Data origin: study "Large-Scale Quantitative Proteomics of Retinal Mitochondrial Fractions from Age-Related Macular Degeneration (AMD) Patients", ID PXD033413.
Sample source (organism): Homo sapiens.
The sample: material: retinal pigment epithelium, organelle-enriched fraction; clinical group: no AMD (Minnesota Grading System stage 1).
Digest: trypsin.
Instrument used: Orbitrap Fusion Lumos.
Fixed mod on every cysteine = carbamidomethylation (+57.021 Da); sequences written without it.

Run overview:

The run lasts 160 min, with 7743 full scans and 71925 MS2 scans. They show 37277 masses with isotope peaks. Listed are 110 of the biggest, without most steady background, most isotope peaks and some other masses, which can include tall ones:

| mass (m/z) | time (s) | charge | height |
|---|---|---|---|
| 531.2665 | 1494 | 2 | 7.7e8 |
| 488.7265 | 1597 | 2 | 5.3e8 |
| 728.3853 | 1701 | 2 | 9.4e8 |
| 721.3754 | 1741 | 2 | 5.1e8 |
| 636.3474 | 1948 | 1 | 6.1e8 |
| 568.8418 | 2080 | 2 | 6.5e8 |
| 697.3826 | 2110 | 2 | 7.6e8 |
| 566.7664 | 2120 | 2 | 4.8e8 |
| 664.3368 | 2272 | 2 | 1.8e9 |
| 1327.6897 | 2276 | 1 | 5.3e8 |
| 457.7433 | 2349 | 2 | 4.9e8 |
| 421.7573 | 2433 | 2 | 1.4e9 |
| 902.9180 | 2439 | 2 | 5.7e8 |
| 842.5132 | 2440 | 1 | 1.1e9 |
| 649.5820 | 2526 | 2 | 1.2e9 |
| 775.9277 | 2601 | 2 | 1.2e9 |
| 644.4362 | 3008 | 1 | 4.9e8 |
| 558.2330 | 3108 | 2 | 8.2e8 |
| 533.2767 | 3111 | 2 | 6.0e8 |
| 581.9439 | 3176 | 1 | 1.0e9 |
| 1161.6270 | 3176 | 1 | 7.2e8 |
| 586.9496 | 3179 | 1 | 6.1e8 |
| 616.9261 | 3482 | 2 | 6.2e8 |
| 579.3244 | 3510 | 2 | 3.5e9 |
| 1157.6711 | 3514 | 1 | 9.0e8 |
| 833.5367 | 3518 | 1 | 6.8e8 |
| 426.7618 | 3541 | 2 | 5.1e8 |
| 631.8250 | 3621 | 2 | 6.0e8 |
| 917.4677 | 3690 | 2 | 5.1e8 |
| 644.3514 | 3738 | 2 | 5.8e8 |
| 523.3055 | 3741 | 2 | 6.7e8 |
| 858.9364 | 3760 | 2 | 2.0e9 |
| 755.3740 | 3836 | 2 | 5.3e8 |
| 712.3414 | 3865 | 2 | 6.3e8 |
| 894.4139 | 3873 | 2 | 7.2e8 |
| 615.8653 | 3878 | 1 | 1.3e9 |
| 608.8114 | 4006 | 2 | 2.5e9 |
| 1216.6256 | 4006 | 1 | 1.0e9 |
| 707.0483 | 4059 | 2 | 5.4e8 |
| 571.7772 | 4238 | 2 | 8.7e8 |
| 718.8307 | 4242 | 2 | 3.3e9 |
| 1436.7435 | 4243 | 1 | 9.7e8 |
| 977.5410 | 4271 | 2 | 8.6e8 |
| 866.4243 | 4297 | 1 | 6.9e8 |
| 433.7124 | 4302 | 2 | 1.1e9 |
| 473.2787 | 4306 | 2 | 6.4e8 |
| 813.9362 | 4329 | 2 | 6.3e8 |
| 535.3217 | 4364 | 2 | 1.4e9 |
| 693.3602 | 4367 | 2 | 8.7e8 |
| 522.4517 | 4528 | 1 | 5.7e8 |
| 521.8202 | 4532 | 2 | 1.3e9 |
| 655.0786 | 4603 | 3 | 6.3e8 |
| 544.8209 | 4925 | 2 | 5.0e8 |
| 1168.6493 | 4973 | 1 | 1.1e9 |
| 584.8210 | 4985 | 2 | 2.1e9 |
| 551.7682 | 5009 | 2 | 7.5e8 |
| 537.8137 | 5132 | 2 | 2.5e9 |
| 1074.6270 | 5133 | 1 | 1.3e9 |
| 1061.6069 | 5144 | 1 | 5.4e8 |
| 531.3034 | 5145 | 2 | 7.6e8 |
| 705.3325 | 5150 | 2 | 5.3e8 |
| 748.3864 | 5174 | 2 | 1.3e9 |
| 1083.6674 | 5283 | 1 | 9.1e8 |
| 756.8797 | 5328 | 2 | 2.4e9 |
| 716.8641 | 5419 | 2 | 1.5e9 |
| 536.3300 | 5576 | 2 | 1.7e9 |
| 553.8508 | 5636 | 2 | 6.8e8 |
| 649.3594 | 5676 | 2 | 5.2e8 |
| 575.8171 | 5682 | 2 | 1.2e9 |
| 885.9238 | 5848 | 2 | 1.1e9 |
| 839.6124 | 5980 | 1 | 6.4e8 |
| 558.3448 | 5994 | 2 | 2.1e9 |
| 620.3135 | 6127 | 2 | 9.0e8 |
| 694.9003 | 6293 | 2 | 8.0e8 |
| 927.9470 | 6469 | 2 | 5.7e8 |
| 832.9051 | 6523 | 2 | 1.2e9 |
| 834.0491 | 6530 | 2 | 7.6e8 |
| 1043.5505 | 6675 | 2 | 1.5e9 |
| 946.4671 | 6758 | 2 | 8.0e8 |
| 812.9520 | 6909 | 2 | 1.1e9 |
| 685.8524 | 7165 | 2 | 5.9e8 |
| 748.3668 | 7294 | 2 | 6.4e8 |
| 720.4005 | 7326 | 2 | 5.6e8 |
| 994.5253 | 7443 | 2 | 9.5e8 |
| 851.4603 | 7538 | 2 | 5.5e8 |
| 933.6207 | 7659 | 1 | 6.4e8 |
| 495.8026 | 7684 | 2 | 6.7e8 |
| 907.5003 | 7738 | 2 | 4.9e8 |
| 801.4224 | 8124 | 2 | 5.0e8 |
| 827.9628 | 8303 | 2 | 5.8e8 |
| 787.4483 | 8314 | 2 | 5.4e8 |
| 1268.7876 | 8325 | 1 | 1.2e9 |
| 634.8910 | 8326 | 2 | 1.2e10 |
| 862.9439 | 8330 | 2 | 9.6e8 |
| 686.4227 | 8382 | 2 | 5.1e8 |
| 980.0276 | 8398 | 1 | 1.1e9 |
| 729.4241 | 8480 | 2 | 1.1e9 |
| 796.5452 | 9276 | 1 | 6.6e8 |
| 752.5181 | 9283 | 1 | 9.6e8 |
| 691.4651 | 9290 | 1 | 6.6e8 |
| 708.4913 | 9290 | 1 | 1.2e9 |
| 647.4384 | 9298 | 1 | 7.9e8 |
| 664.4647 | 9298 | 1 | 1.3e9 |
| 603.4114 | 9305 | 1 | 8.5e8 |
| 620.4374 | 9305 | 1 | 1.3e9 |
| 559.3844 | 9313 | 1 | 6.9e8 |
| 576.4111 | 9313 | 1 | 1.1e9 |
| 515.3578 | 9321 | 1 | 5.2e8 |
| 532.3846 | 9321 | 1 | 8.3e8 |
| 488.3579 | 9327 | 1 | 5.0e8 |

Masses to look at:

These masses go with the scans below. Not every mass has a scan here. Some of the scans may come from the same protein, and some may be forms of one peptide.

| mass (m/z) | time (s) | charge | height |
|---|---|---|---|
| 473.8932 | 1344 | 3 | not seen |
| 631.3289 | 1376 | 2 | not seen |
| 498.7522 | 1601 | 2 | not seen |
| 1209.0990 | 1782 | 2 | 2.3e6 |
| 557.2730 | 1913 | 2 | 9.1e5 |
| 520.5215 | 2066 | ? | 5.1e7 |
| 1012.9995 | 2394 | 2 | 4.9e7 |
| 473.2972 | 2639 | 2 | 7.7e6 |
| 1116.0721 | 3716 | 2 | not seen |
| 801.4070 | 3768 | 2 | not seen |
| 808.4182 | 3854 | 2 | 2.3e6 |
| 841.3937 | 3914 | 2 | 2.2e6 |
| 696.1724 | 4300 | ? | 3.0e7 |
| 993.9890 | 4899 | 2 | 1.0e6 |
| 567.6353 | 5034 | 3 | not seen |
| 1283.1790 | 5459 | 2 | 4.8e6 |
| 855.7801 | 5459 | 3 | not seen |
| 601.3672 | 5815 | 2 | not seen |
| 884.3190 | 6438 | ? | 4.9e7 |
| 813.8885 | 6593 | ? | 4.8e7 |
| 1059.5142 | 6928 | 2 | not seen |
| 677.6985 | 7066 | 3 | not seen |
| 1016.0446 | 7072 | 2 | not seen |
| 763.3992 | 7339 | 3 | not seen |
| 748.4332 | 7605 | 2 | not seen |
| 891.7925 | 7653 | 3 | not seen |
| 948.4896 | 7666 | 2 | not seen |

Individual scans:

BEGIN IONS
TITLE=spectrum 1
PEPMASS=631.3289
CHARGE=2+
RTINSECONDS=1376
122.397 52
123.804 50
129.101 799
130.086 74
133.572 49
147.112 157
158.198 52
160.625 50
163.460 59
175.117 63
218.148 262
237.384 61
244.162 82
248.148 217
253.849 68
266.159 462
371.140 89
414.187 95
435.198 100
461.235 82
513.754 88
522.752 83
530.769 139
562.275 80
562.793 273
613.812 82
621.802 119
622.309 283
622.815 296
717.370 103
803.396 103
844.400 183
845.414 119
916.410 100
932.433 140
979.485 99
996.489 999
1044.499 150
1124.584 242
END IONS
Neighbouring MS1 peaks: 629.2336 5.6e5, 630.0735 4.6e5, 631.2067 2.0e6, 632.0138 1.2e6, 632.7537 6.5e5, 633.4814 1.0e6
Best match: HKGTYLTNEAK
Assignment confidence: 0.99
Other possibilities: nothing close
Protein: Cell adhesion molecule 2 (CADM2, Q8N3J6)
Assignments:
| m/z | ion |
|---|---|
| 996.49 | y9 |
| 129.10 | y1-H2O |
| 266.16 | b2 |
| 622.82 | precursor-NH3++ |
| 622.31 | precursor-H2O++ |
| 562.79 | y10++ |
| 218.15 | y2 |
| 1124.58 | y10 |
| 248.15 | b2-H2O |
| 147.11 | y1 |
| 1044.50 | b9 |
| 513.75 | b9-H2O++ |
| 522.75 | b9++ |
| 461.24 | y4 |
| 562.28 | y5 |
| 130.09 | y1-NH3 |

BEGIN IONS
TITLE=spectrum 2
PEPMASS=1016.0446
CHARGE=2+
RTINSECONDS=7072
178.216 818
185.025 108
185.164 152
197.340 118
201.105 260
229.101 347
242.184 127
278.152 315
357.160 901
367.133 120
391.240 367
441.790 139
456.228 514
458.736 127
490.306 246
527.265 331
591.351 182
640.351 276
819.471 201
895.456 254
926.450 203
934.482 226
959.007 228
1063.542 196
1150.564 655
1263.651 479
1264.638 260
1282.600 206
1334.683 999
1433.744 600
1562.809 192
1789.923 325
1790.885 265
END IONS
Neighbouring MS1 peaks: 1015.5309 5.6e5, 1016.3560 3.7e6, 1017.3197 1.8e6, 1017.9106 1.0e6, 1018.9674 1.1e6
Best match: LKPMQVALSEDDLTVLMK
Assignment confidence: 0.99
Other possibilities: nothing close
Protein: Intermembrane lipid transfer protein VPS13C (VPS13C, Q709C8)
Assignments:
| m/z | ion |
|---|---|
| 1334.68 | y12 |
| 357.16 | internal PMQ |
| 1150.56 | y10 |
| 1433.74 | y13 |
| 456.23 | internal PMQV |
| 1263.65 | y11 |
| 391.24 | y3 |
| 229.10 | internal PM |
| 527.27 | internal PMQVA |
| 1789.92 | y16 |
| 278.15 | y2 |
| 640.35 | internal PMQVAL |
| 201.11 | internal PM-CO |
| 895.46 | y16++ |
| 490.31 | y4 |
| 934.48 | y8 |
| 819.47 | y7 |
| 1063.54 | y9 |
| 591.35 | y5 |
| 242.18 | b2 |

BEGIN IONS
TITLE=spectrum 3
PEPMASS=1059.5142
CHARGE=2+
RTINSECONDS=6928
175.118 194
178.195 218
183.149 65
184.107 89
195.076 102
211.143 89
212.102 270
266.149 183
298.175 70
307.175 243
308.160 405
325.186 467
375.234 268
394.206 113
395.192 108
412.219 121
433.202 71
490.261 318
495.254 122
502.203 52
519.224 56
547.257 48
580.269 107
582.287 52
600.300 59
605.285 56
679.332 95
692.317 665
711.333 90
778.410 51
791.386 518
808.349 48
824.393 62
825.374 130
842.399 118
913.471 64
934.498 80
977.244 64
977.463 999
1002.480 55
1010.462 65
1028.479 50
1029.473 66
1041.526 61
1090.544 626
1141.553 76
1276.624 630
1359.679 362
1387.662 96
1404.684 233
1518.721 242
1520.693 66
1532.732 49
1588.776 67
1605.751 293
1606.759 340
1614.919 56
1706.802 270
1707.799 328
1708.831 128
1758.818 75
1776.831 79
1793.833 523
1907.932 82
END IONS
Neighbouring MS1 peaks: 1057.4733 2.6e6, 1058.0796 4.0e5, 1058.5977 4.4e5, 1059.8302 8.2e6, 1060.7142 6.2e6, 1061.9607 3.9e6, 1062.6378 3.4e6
Best match: NPLSTSNQWLWVSDDTVR
Assignment confidence: 0.99
Other possibilities: nothing close
Protein: Ubiquitin carboxyl-terminal hydrolase 30 (USP30, Q70CQ3)
Assignments:
| m/z | ion |
|---|---|
| 977.46 | y8 |
| 692.32 | y6 |
| 1276.62 | y10 |
| 1090.54 | y9 |
| 1793.83 | y15 |
| 791.39 | y7 |
| 325.19 | b3 |
| 308.16 | b3-NH3 |
| 1606.76 | y13 M+1 |
| 1707.80 | y14 M+1 |
| 490.26 | y4 |
| 1605.75 | y13 |
| 212.10 | b2 |
| 1706.80 | y14 |
| 375.23 | y3 |
| 307.18 | b3-H2O |
| 1518.72 | y12 |
| 1404.68 | y11 |
| 175.12 | y1 |
| 825.37 | b8-NH3 |
| 495.25 | b5-H2O |
| 412.22 | b4 |
| 842.40 | b8 |
| 394.21 | b4-H2O |
| 395.19 | b4-NH3 |
| 195.08 | b2-NH3 |
| 1387.66 | y11-NH3 |
| 211.14 | internal PL |
| 184.11 | a2 |
| 1141.55 | b10 |
| 298.18 | internal PLS |
| 183.15 | internal PL-CO |
| 1010.46 | b9-H2O |
| 824.39 | b8-H2O |
| 600.30 | b6 |
| 605.29 | y5 |
| 1002.48 | y17++ |
| 582.29 | b6-H2O |
| 1028.48 | b9 |

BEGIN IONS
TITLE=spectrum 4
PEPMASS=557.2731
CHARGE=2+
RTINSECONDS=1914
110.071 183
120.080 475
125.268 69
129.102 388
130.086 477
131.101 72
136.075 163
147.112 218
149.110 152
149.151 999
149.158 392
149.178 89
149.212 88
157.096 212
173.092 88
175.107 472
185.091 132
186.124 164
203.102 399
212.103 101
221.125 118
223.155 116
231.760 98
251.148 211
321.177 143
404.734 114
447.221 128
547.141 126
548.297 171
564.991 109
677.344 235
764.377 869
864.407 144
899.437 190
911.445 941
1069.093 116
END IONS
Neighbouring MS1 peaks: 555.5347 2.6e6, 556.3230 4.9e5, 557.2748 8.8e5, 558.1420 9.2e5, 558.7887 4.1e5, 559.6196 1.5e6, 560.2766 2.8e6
Best match: TTFSENLSSK
Assignment confidence: 0.99
Other possibilities: nothing close
Protein: Bridge-like lipid transfer protein family member 1 (BLTP1, Q2LD37)
Assignments:
| m/z | ion |
|---|---|
| 911.45 | y8 |
| 764.38 | y7 |
| 130.09 | y1-NH3 |
| 120.08 | imm(F) |
| 175.11 | a2 |
| 203.10 | b2 |
| 129.10 | y1-H2O |
| 677.34 | y6 |
| 147.11 | y1 |
| 321.18 | y3 |
| 185.09 | b2-H2O |
| 447.22 | y8-H2O++ |

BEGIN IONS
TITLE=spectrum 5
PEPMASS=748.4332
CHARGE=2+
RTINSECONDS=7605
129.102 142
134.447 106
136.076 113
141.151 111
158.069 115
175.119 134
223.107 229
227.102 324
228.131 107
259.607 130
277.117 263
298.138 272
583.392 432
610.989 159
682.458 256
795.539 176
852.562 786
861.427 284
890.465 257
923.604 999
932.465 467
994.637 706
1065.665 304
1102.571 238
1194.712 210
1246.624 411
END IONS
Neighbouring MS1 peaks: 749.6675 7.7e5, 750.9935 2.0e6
Best match: FGPEAAAGLVPLVVR
Assignment confidence: 0.99
Other possibilities: nothing close
Protein: Rab-interacting lysosomal protein (RILP, Q96NA2)
Assignments:
| m/z | ion |
|---|---|
| 923.60 | y9 |
| 852.56 | y8 |
| 994.64 | y10 |
| 583.39 | y5 |
| 227.10 | internal PE |
| 1065.67 | y11 |
| 298.14 | internal PEA |
| 682.46 | y6 |
| 1194.71 | y12 |
| 795.54 | y7 |
| 175.12 | y1 |

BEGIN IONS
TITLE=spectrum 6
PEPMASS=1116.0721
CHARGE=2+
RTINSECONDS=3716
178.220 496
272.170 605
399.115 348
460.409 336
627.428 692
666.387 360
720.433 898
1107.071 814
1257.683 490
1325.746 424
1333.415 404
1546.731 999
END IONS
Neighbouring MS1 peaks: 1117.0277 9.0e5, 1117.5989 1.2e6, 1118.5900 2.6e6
Best match: ILTENLCEGTEDLDKVKPR with an M+1 precursor
Assignment confidence: 0.60
Other possibilities: nothing close
Protein: Intermembrane lipid transfer protein VPS13C (VPS13C, Q709C8), if the peptide is right
Assignments:
| m/z | ion |
|---|---|
| 1546.73 | y13 |
| 1107.07 | precursor-NH3++ |
| 627.43 | y5 |
| 272.17 | y2 |
| 1257.68 | y11 |
| 666.39 | b6-H2O |

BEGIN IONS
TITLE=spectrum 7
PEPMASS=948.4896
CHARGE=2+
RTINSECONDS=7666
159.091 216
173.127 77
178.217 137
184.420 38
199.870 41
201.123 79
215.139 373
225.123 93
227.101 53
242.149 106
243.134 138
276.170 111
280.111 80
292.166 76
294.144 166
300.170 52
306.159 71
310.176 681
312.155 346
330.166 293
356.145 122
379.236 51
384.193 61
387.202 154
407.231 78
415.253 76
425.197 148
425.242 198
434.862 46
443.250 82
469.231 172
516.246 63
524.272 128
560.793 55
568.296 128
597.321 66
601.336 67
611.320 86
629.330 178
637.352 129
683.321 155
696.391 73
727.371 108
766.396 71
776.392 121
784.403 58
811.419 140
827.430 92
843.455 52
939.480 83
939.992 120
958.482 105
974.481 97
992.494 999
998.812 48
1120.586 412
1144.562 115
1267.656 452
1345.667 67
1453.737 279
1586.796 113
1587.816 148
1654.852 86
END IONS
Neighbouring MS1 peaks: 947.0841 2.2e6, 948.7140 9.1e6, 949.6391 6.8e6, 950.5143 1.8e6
Best match: EISLWFKPEELVDYK
Assignment confidence: 0.99
Other possibilities: nothing close
Protein: Isoform 3 of Nucleoside diphosphate kinase B (NME2, P22392-2) (or a close relative)
Assignments:
| m/z | ion |
|---|---|
| 992.49 | y8 |
| 310.18 | y2 |
| 1267.66 | y10 |
| 1120.59 | y9 |
| 215.14 | a2 |
| 312.16 | b3-H2O |
| 330.17 | b3 |
| 1453.74 | y11 |
| 159.09 | imm(W) |
| 425.24 | b4-H2O |
| 629.33 | b5 |
| 469.23 | internal PEEL |
| 683.32 | internal PEELVD |
| 387.20 | internal SLW |
| 243.13 | b2 |
| 637.35 | y5 |
| 568.30 | internal PEELV |
| 524.27 | y4 |
| 356.15 | internal PEE |
| 776.39 | b6 |
| 1586.80 | b13 |
| 276.17 | internal FK |
| 727.37 | y11++ |
| 974.48 | y8-H2O |
| 225.12 | b2-H2O |
| 827.43 | y13++ |
| 611.32 | b5-H2O |
| 939.48 | precursor-H2O++ |
| 443.25 | b4 |
| 201.12 | internal IS |
| 173.13 | internal IS-CO |
| 292.17 | y2-H2O |
| 415.25 | a4 |
| 766.40 | y6 |
| 601.34 | a5 |
| 560.79 | y9++ |
| 227.10 | internal PE |
| 300.17 | internal LW |

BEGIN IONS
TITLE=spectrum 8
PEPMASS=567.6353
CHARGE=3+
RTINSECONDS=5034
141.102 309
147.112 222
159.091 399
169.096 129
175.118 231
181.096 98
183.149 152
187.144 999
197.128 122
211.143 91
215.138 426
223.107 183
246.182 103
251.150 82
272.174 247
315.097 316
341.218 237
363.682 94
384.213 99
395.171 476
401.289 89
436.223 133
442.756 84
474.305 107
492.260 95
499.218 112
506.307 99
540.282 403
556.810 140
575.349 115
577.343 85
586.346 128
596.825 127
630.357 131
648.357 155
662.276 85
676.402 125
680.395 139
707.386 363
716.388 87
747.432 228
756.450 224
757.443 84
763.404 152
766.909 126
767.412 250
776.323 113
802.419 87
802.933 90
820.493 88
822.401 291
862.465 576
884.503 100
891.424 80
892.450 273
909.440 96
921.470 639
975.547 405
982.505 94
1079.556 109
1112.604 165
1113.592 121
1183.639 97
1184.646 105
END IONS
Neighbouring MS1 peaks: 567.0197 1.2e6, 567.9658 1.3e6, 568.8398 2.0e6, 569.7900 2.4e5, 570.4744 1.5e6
Best match: PATTFAHLDATTVLSR
Assignment confidence: 0.99
Other possibilities: nothing close
Protein: ATP synthase F(1) complex subunit beta, mitochondrial (ATP5F1B, P06576)
Assignments:
| m/z | ion |
|---|---|
| 862.47 | y8 |
| 975.55 | y9 |
| 707.39 | y13-H2O++ |
| 141.10 | a2 |
| 175.12 | y1 |
| 747.43 | y7 |
| 1112.60 | y10 |
| 556.81 | y10++ |
| 169.10 | b2 |
| 766.91 | y14++ |
| 676.40 | y6 |
| 575.35 | y5 |
| 474.31 | y4 |
| 1184.65 | y11 M+1 |
| 1183.64 | y11 |
| 363.68 | b7++ |
| 802.42 | y15++ |
| 716.39 | y13++ |

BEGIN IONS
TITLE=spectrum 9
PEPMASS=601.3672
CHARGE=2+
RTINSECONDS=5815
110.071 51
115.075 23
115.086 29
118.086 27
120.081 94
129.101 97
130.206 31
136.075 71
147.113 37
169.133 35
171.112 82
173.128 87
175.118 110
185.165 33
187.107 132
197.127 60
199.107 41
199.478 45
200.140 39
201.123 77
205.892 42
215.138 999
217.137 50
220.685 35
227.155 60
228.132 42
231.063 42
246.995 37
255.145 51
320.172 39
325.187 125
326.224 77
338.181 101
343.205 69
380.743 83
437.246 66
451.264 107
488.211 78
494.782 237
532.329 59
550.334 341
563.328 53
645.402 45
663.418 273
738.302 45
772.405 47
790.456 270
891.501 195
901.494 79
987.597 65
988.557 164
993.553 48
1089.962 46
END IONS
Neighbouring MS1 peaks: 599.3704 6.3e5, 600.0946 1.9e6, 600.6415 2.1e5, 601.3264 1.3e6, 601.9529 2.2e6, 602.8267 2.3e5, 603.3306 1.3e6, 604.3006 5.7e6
Best match: ISHLVLPVQPV
Assignment confidence: 0.99
Other possibilities: nothing close
Protein: Torsin-1A-interacting protein 2 (TOR1AIP2, Q8NFQ8)
Assignments:
| m/z | ion |
|---|---|
| 215.14 | y2 |
| 550.33 | b5 |
| 663.42 | b6 |
| 325.19 | y3-H2O |
| 451.26 | b4 |
| 338.18 | b3 |
| 173.13 | a2 |
| 380.74 | b7++ |
| 201.12 | b2 |
| 437.25 | internal SHLV |
| 987.60 | b9 |
| 197.13 | y2-H2O |
| 532.33 | b5-H2O |
| 110.07 | imm(H) |
| 645.40 | b6-H2O |
| 228.13 | internal VQ |
| 200.14 | internal VQ-CO |
| 320.17 | b3-H2O |
| 118.09 | y1 |

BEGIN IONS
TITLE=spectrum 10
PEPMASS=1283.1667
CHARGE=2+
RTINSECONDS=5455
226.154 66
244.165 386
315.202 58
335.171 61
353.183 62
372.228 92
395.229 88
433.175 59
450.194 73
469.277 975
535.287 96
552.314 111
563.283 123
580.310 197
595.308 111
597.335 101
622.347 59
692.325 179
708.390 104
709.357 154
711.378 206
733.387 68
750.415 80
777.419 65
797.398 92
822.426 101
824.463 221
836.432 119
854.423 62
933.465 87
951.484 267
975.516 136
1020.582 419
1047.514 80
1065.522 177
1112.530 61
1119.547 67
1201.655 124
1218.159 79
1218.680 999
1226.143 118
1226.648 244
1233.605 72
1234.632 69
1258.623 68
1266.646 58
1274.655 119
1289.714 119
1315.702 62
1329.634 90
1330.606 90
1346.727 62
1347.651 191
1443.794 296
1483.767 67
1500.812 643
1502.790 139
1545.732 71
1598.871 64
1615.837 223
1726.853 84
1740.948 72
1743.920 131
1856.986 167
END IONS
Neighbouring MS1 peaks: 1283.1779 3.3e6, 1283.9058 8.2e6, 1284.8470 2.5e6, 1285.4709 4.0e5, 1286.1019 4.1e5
Best match: NPGPTLELQDGPGAPTPVLNQPGAPK
Assignment confidence: 0.99
Other possibilities: nothing close
Protein: Ubiquitin carboxyl-terminal hydrolase 30 (USP30, Q70CQ3)
Assignments:
| m/z | ion |
|---|---|
| 1218.68 | y12 |
| 469.28 | y5 |
| 1500.81 | y16 |
| 1020.58 | y10 |
| 244.17 | y2 |
| 1443.79 | y15 |
| 1226.65 | y25++ M+1 |
| 1615.84 | y17 |
| 824.46 | y8 |
| 711.38 | y7 |
| 580.31 | b6 |
| 1347.65 | b14 |
| 692.33 | b7-NH3 |
| 1065.52 | b10 |
| 1856.99 | y19 |
| 709.36 | b7 |
| 1743.92 | y18 |
| 1201.66 | y12-NH3 |
| 563.28 | b6-NH3 |
| 1274.66 | precursor-NH3++ |
| 1289.71 | y13 |
| 1226.14 | y25++ |
| 552.31 | a6 |
| 595.31 | internal PGPTLE |
| 822.43 | b8 |
| 597.34 | y6 |
| 372.23 | y4 |
| 1329.63 | b14-H2O |
| 395.23 | internal PTPV |
| 933.47 | b9-NH3 |
| 1726.85 | y18-NH3 |
| 1047.51 | b10-H2O |
| 450.19 | b5-NH3 |
| 1545.73 | b16 |
| 1258.62 | b13-H2O |
| 226.15 | y2-H2O |
| 353.18 | internal PGPT |
| 1346.73 | y14 |
| 315.20 | y3 |

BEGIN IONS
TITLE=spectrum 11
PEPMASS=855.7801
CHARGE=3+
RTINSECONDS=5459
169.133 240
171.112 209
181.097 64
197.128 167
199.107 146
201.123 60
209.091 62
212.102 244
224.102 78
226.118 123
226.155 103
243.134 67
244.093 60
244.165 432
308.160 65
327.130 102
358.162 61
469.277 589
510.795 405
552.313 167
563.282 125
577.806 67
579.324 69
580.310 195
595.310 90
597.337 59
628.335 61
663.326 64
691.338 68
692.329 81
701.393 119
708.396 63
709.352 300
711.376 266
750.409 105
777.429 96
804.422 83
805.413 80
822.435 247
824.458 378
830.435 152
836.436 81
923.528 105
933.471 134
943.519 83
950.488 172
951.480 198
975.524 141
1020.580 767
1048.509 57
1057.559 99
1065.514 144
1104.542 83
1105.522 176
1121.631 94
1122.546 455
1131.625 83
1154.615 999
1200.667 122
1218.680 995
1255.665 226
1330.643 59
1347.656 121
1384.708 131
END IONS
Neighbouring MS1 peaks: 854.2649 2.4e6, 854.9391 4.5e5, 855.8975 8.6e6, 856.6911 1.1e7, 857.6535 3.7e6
Same neutral mass as scan 10, in a different charge state and at about the same time. The peaks in common include that scan's b14, y2, y5, y6, y7, y8, y10 and y12.
Best match: NPGPTLELQDGPGAPTPVLNQPGAPK
Assignment confidence: 0.99
Other possibilities: nothing close
Protein: Ubiquitin carboxyl-terminal hydrolase 30 (USP30, Q70CQ3)
Assignments:
| m/z | ion |
|---|---|
| 1218.68 | y12 |
| 1020.58 | y10 |
| 469.28 | y5 |
| 1122.55 | b11 |
| 244.17 | y2 |
| 510.80 | y10++ |
| 824.46 | y8 |
| 709.35 | b7 |
| 711.38 | y7 |
| 822.44 | b8 |
| 212.10 | b2 |
| 169.13 | internal PV-CO |
| 171.11 | internal PT-CO |
| 580.31 | b6 |
| 1105.52 | b11-NH3 |
| 950.49 | b9 |
| 552.31 | y11-H2O++ |
| 197.13 | internal PV |
| 199.11 | internal PT |
| 1065.51 | b10 |
| 933.47 | b9-NH3 |
| 563.28 | b6-NH3 |
| 226.12 | internal QP |
| 1200.67 | y12-H2O |
| 1347.66 | b14 |
| 923.53 | y9 |
| 226.16 | y2-H2O |
| 327.13 | internal DGPG |
| 1121.63 | y11 |
| 595.31 | internal PGPTLE |
| 804.42 | b8-H2O |
| 1104.54 | b11-H2O |
| 692.33 | b7-NH3 |
| 805.41 | b8-NH3 |
| 691.34 | b7-H2O |
| 243.13 | internal LE |
| 181.10 | internal PT-H2O |
| 244.09 | internal QD |
| 1330.64 | b14-NH3 |
| 597.34 | y6 |

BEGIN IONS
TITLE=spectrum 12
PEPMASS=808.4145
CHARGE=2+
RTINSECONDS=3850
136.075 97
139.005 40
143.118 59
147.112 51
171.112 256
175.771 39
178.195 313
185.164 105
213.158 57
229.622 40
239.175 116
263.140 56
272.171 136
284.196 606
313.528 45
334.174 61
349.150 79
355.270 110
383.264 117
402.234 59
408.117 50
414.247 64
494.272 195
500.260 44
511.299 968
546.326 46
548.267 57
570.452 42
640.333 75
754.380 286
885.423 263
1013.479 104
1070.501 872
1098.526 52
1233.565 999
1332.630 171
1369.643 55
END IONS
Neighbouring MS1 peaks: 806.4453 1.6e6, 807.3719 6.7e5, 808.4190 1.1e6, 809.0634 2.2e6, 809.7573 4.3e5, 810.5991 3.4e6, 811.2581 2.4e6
Best match: VALVYGQMNEPPGAR(me)
Assignment confidence: 0.85
Other possibilities: nothing close
Protein: ATP synthase F(1) complex subunit beta, mitochondrial (ATP5F1B, P06576)
Assignments:
| m/z | ion |
|---|---|
| 1233.57 | y11 |
| 511.30 | y5 |
| 1070.50 | y10 |
| 284.20 | b3 |
| 754.38 | y7 |
| 885.42 | y8 |
| 171.11 | b2 |
| 494.27 | y5-NH3 |
| 1332.63 | y12 |
| 383.26 | b4 |
| 355.27 | a4 |
| 185.16 | internal LV-CO |
| 1013.48 | y9 |
| 136.08 | imm(Y) |
| 349.15 | internal YGQ |
| 640.33 | y6 |
| 414.25 | y4 |
| 143.12 | a2 |
| 213.16 | internal LV |
| 263.14 | internal VY |
| 546.33 | b5 |

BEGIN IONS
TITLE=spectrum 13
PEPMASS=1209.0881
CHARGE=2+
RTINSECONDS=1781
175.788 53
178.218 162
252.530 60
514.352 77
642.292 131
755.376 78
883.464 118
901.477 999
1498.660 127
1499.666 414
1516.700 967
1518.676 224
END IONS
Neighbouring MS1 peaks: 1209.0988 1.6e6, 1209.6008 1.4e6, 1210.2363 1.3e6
Best match: (pyro)-QPHRPIERADAM(ox)DTSDRPGLR
Assignment confidence: 0.60
Other possibilities: nothing close
Protein: 3',5'-cyclic-AMP phosphodiesterase 4A (PDE4A, P27815), if the peptide is right
Assignments:
| m/z | ion |
|---|---|
| 901.48 | y8 |
| 1516.70 | b13 |
| 1499.67 | b13-NH3 |
| 1498.66 | b13-H2O |
| 883.46 | y8-H2O |

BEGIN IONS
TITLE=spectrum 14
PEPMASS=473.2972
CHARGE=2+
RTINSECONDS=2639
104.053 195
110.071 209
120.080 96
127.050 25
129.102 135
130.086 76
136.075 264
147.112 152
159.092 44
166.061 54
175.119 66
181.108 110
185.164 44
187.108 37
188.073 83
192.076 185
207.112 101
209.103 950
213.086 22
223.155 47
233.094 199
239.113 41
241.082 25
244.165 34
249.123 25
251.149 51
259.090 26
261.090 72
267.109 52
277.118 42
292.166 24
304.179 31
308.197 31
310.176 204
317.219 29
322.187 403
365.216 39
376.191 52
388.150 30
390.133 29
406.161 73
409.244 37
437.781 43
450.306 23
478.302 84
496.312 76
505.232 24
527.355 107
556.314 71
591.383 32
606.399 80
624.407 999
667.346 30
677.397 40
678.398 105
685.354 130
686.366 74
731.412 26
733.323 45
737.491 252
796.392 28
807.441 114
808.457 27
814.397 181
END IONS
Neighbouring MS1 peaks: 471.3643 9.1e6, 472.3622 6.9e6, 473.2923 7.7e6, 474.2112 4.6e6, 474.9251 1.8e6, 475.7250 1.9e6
Best match: AHIPPLGLK
Assignment confidence: 0.99
Other possibilities: nothing close
Protein: Alpha-mannosidase 2 (MAN2A1, Q16706)
Assignments:
| m/z | ion |
|---|---|
| 624.41 | y6 |
| 209.10 | b2 |
| 322.19 | b3 |
| 737.49 | y7 |
| 110.07 | imm(H) |
| 147.11 | y1 |
| 129.10 | y1-H2O |
| 181.11 | a2 |
| 527.36 | y5 |
| 478.30 | internal PPLGL |
| 130.09 | y1-NH3 |
| 251.15 | internal HI |
| 223.16 | internal HI-CO |
| 437.78 | y8++ |
| 365.22 | internal PPLG |
| 304.18 | b3-H2O |
| 308.20 | internal IPP |
| 317.22 | y3 |

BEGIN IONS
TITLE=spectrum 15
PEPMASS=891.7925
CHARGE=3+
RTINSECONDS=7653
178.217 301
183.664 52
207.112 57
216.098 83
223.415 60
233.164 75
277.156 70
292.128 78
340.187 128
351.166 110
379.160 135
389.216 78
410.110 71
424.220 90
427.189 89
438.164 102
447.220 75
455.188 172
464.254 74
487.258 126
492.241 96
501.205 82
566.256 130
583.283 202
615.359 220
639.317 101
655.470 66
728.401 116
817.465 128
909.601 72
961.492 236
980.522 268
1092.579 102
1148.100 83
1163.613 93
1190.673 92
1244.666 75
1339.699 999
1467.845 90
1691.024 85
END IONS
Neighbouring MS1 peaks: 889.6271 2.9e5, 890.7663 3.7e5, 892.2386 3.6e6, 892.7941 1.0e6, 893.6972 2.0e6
Best match: SGAYLFLPDGNAKPYVYTTPPFVR
Assignment confidence: 0.90
Other possibilities: nothing close
Protein: Alpha-mannosidase 2 (MAN2A1, Q16706)
Assignments:
| m/z | ion |
|---|---|
| 1339.70 | y11 |
| 980.52 | y8 |
| 961.49 | y17++ |
| 615.36 | y5 |
| 583.28 | internal PDGNAK |
| 455.19 | internal PDGNA |
| 379.16 | b4 |
| 817.47 | y7 |
| 351.17 | a4 |
| 639.32 | b6 |
| 492.24 | b5 |
| 424.22 | internal YLF |
| 1148.10 | y20++ |
| 216.10 | b3 |
| 292.13 | internal GAY |
| 389.22 | internal KPY |
| 277.16 | internal YL |

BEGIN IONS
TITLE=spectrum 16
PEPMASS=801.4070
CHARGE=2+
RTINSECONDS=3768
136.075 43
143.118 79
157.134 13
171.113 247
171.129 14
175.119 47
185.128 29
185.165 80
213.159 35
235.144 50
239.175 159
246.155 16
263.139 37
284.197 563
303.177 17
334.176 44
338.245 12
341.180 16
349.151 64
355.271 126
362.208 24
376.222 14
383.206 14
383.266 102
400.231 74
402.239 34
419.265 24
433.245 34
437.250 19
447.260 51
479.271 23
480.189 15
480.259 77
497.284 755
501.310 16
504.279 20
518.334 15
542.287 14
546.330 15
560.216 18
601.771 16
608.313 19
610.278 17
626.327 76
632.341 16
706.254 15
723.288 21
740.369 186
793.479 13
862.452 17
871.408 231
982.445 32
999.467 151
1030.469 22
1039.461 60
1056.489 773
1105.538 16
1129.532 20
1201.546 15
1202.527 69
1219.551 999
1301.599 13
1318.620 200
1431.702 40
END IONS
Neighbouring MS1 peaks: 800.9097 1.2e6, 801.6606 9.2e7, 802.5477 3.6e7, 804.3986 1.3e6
Against scan 12, this peptide measures about 14.01 Da lighter. The peaks in common include that scan's b2, b3, b4 and b5. Moved by the same mass: scan 12's y4 to 400.23, y5 to 497.28, y6 to 626.33, y7 to 740.37, y8 to 871.41.
Best match: VALVYGQMNEPPGAR
Assignment confidence: 0.99
Other possibilities: nothing close
Protein: ATP synthase F(1) complex subunit beta, mitochondrial (ATP5F1B, P06576)
Assignments:
| m/z | ion |
|---|---|
| 1219.55 | y11 |
| 1056.49 | y10 |
| 497.28 | y5 |
| 284.20 | b3 |
| 171.11 | b2 |
| 871.41 | y8 |
| 1318.62 | y12 |
| 740.37 | y7 |
| 999.47 | y9 |
| 355.27 | a4 |
| 383.27 | b4 |
| 185.17 | internal LV-CO |
| 143.12 | a2 |
| 480.26 | y5-NH3 |
| 626.33 | y6 |
| 400.23 | y4 |
| 1202.53 | y11-NH3 |
| 349.15 | internal YGQ |
| 1039.46 | y10-NH3 |
| 447.26 | internal ALVY |
| 235.14 | internal VY-CO |
| 175.12 | y1 |
| 136.08 | imm(Y) |
| 1431.70 | y13 |
| 263.14 | internal VY |
| 213.16 | internal LV |
| 433.25 | internal LVYG |
| 982.45 | y9-NH3 |
| 185.13 | internal AL |
| 608.31 | y6-H2O |
| 610.28 | y11++ |
| 303.18 | y3 |
| 862.45 | b8 |
| 1105.54 | b10 |
| 601.77 | y11-NH3++ |
| 246.16 | y2 |
| 546.33 | b5 |
| 518.33 | a5 |
| 480.19 | internal YGQM |
| 1201.55 | y11-H2O |
| 383.21 | y4-NH3 |
| 376.22 | internal LVY |
| 1301.60 | y12-NH3 |
| 157.13 | internal AL-CO |

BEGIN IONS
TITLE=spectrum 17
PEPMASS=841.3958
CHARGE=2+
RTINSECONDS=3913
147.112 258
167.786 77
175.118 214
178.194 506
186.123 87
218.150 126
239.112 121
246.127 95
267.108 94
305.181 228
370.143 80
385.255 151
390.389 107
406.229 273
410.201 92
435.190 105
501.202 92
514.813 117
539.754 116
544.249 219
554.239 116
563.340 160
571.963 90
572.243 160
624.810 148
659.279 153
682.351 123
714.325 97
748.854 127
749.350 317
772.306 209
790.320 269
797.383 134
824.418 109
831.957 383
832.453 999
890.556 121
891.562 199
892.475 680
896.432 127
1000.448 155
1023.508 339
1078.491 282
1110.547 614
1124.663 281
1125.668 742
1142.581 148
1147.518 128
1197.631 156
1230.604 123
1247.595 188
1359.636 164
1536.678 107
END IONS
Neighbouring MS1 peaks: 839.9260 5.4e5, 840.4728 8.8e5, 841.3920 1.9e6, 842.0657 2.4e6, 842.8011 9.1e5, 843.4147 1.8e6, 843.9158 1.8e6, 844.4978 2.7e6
Best match: FADTHSMPLFETSAK
Assignment confidence: 0.99
Other possibilities: nothing close
Protein: Ras-related protein Rab-33B (RAB33B, Q9H082)
Assignments:
| m/z | ion |
|---|---|
| 892.48 | y8 |
| 1110.55 | y10 |
| 1023.51 | y9 |
| 406.23 | y4 |
| 790.32 | b7 |
| 147.11 | y1 |
| 305.18 | y3 |
| 544.25 | a5 |
| 772.31 | b7-H2O |
| 1247.60 | y11 |
| 572.24 | b5 |
| 1000.45 | b9 |
| 659.28 | b6 |
| 1147.52 | b10 |
| 218.15 | y2 |
| 682.35 | y6 |
| 1230.60 | y11-NH3 |
| 554.24 | b5-H2O |
| 435.19 | b4 |

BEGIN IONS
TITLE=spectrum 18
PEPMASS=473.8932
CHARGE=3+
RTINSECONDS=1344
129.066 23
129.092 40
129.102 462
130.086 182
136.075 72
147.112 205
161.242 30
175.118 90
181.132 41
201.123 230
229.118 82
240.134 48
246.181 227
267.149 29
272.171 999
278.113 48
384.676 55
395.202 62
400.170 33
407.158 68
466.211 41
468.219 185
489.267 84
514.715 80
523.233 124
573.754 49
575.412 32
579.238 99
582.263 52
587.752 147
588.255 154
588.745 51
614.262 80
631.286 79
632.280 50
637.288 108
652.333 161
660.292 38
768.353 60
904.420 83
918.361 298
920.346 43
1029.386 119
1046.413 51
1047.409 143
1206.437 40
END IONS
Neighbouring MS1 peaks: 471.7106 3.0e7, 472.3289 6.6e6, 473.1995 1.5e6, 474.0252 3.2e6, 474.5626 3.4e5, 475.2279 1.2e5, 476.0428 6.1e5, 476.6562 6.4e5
Best match: KQCVDHYNEVK
Assignment confidence: 0.99
Other possibilities: nothing close
Protein: NADH dehydrogenase [ubiquinone] 1 alpha subcomplex subunit 10, mitochondrial (NDUFA10, O95299)
Assignments:
| m/z | ion |
|---|---|
| 129.10 | y1-H2O |
| 201.12 | internal EV-CO |
| 246.18 | y2 |
| 147.11 | y1 |
| 468.22 | precursor-NH3+++ |
| 130.09 | y1-NH3 |
| 652.33 | y5 |
| 588.26 | b9++ M+1 |
| 587.75 | b9++ |
| 523.23 | b8++ |
| 637.29 | b10++ |
| 579.24 | b9-NH3++ |
| 489.27 | y4 |
| 904.42 | y7 |
| 229.12 | internal EV |
| 514.72 | b8-NH3++ |
| 614.26 | b5-NH3 |
| 631.29 | b5 |
| 136.08 | imm(Y) |
| 407.16 | internal YNE |
| 395.20 | y6++ |
| 768.35 | b6 |
| 384.68 | b6++ |
| 582.26 | y9++ |
| 573.75 | y9-NH3++ |
| 240.13 | b2-NH3 |
| 278.11 | internal YN |
| 466.21 | b7++ |
| 400.17 | b3-NH3 |

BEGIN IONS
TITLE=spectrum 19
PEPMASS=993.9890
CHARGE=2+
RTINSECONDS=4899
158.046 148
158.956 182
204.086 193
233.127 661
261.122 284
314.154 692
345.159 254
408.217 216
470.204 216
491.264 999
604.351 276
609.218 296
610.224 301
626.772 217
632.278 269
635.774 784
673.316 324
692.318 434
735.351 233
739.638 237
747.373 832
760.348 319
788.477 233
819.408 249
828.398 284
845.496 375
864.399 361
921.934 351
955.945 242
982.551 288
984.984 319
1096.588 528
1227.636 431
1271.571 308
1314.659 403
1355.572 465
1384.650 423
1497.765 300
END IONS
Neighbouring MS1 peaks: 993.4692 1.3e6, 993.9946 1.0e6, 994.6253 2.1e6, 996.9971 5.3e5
Best match: MSIFGHSMGGHGALICALK
Assignment confidence: 0.99
Other possibilities: nothing close
Protein: S-formylglutathione hydrolase (ESD, P10768)
Assignments:
| m/z | ion |
|---|---|
| 491.26 | y4 |
| 635.77 | b13++ |
| 314.15 | b3-H2O |
| 1096.59 | y11 |
| 692.32 | b14++ |
| 1227.64 | y12 |
| 1314.66 | y13 |
| 845.50 | y8 |
| 864.40 | b17++ |
| 673.32 | b6 |
| 760.35 | b7 |
| 984.98 | precursor-H2O++ |
| 982.55 | y9 |
| 828.40 | y16++ |
| 604.35 | y5 |
| 345.16 | internal ICA |
| 819.41 | y16-H2O++ |
| 788.48 | y7 |
| 626.77 | b13-H2O++ |

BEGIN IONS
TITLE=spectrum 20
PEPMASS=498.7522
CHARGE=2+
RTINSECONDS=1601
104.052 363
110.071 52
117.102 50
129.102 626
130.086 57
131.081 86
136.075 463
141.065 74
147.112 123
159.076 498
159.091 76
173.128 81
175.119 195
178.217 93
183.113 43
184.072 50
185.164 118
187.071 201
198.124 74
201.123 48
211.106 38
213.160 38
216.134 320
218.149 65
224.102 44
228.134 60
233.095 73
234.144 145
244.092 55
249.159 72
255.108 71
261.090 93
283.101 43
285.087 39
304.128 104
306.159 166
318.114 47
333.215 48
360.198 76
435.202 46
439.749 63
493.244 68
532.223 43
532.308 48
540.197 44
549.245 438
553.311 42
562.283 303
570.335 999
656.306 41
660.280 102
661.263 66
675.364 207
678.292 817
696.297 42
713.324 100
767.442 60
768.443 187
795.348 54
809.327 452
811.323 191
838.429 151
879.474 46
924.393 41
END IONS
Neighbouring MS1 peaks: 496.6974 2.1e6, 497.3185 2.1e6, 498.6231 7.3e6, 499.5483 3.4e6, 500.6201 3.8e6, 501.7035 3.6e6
Compared with scan 1, this peptide measures about 265.15 Da lighter. Recurring here: scan 1's y1, y2 and y5.
Best match: GTYLTNEAK
Assignment confidence: 0.99
Other possibilities: nothing close
Protein: Cell adhesion molecule 2 (CADM2, Q8N3J6)
Assignments:
| m/z | ion |
|---|---|
| 129.10 | y1-H2O |
| 159.08 | b2 |
| 136.08 | imm(Y) |
| 562.28 | y5 |
| 675.36 | y6 |
| 838.43 | y7 |
| 147.11 | y1 |
| 304.13 | b3-H2O |
| 131.08 | a2 |
| 141.07 | b2-H2O |
| 218.15 | y2 |
| 130.09 | y1-NH3 |
| 201.12 | y2-NH3 |

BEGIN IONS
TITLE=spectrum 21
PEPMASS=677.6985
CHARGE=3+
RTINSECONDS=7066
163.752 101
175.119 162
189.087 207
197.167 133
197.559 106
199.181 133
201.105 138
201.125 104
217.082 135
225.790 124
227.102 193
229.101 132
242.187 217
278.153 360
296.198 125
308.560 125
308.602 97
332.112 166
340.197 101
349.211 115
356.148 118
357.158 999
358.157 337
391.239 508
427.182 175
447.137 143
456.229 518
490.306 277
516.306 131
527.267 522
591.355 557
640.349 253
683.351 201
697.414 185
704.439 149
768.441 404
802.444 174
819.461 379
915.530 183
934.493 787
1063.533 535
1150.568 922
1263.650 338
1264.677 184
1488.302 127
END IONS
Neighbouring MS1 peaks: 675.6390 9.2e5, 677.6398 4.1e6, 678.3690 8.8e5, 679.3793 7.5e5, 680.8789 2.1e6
Same neutral mass as scan 2, in a different charge state and at about the same time. The peaks in common include scan 2's y3, y4, y5, y7, y8, y9, y10 and y11.
Best match: LKPMQVALSEDDLTVLMK
Assignment confidence: 0.99
Other possibilities: nothing close
Protein: Intermembrane lipid transfer protein VPS13C (VPS13C, Q709C8)
Assignments:
| m/z | ion |
|---|---|
| 357.16 | internal PMQ |
| 1150.57 | y10 |
| 934.49 | y8 |
| 591.36 | y5 |
| 1063.53 | y9 |
| 527.27 | internal PMQVA |
| 456.23 | internal PMQV |
| 391.24 | y3 |
| 768.44 | b7 |
| 819.46 | y7 |
| 278.15 | y2 |
| 1263.65 | y11 |
| 490.31 | y4 |
| 640.35 | internal PMQVAL |
| 242.19 | b2 |
| 189.09 | internal SE-CO |
| 697.41 | b6 |
| 802.44 | y7-NH3 |
| 332.11 | internal SED |
| 704.44 | y6 |
| 447.14 | internal SEDD |
| 201.11 | internal PM-CO |
| 217.08 | internal SE |
| 229.10 | internal PM |
| 349.21 | b6++ |
| 201.13 | internal LS |

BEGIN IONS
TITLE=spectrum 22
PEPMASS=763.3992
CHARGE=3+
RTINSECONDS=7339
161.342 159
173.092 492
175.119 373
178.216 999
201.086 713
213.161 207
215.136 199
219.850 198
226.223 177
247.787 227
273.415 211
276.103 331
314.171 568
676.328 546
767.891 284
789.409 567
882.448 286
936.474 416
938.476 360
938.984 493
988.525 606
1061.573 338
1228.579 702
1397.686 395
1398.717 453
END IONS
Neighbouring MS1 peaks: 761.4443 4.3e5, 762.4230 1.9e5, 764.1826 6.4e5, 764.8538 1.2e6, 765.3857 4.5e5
Best match: AELVLLDHGLYQFLEEKDR
Assignment confidence: 0.99
Other possibilities: nothing close
Protein: Uncharacterized aarF domain-containing protein kinase 5 (ADCK5, Q3MIX3)
Assignments:
| m/z | ion |
|---|---|
| 201.09 | b2 |
| 314.17 | b3 |
| 789.41 | y6 |
| 676.33 | y5 |
| 938.98 | y15++ M+1 |
| 173.09 | a2 |
| 936.47 | y7 |
| 1397.69 | y11 |
| 175.12 | y1 |
| 938.48 | y15++ |
| 767.89 | y12++ |
| 213.16 | internal LV |

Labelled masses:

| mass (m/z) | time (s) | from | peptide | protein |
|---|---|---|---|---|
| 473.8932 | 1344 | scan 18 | KQCVDHYNEVK | NDUFA10 |
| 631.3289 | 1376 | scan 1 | HKGTYLTNEAK | CADM2 |
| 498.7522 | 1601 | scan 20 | GTYLTNEAK | CADM2 |
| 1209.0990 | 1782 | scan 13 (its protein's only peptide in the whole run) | (pyro)-QPHRPIERADAM(ox)DTSDRPGLR (uncertain) | PDE4A, if the peptide is right (rests on one peptide) |
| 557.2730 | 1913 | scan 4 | TTFSENLSSK | BLTP1 |
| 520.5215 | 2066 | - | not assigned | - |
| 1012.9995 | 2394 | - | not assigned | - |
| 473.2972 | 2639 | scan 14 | AHIPPLGLK | MAN2A1 |
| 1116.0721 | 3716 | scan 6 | ILTENLCEGTEDLDKVKPR with an M+1 precursor (uncertain) | VPS13C, if the peptide is right |
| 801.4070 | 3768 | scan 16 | VALVYGQMNEPPGAR | ATP5F1B |
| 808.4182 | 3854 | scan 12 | VALVYGQMNEPPGAR(me) | ATP5F1B |
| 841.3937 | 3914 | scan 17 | FADTHSMPLFETSAK | RAB33B |
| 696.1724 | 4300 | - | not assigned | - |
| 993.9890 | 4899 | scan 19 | MSIFGHSMGGHGALICALK | ESD |
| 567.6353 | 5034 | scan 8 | PATTFAHLDATTVLSR | ATP5F1B |
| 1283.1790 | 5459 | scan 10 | NPGPTLELQDGPGAPTPVLNQPGAPK | USP30 |
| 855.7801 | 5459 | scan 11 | NPGPTLELQDGPGAPTPVLNQPGAPK | USP30 |
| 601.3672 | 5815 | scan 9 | ISHLVLPVQPV | TOR1AIP2 |
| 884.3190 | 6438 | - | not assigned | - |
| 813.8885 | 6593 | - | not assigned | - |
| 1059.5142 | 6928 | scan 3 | NPLSTSNQWLWVSDDTVR | USP30 |
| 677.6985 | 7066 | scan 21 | LKPMQVALSEDDLTVLMK | VPS13C |
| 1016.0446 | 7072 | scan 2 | LKPMQVALSEDDLTVLMK | VPS13C |
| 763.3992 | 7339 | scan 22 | AELVLLDHGLYQFLEEKDR | ADCK5 |
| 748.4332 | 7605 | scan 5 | FGPEAAAGLVPLVVR | RILP |
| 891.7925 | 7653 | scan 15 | SGAYLFLPDGNAKPYVYTTPPFVR | MAN2A1 |
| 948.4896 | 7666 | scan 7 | EISLWFKPEELVDYK | NME2 (or a close relative) |

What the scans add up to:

- Scans 1 and 20: 2 peptides of Cell adhesion molecule 2 (CADM2, Q8N3J6). These scans cover residues 395-405 of its 435 residues.
- Scans 3, 10 and 11: 2 peptides of Ubiquitin carboxyl-terminal hydrolase 30 (USP30, Q70CQ3). These scans cover residues 373-398 and 465-482 of its 517 residues.
- Scans 8, 12 and 16: 2 peptides of ATP synthase F(1) complex subunit beta, mitochondrial (ATP5F1B, P06576). These scans cover residues 265-279 and 372-387 of its 529 residues.
- Scans 14 and 15: 2 peptides of Alpha-mannosidase 2 (MAN2A1, Q16706). These scans cover residues 708-716 and 805-828 of its 1144 residues.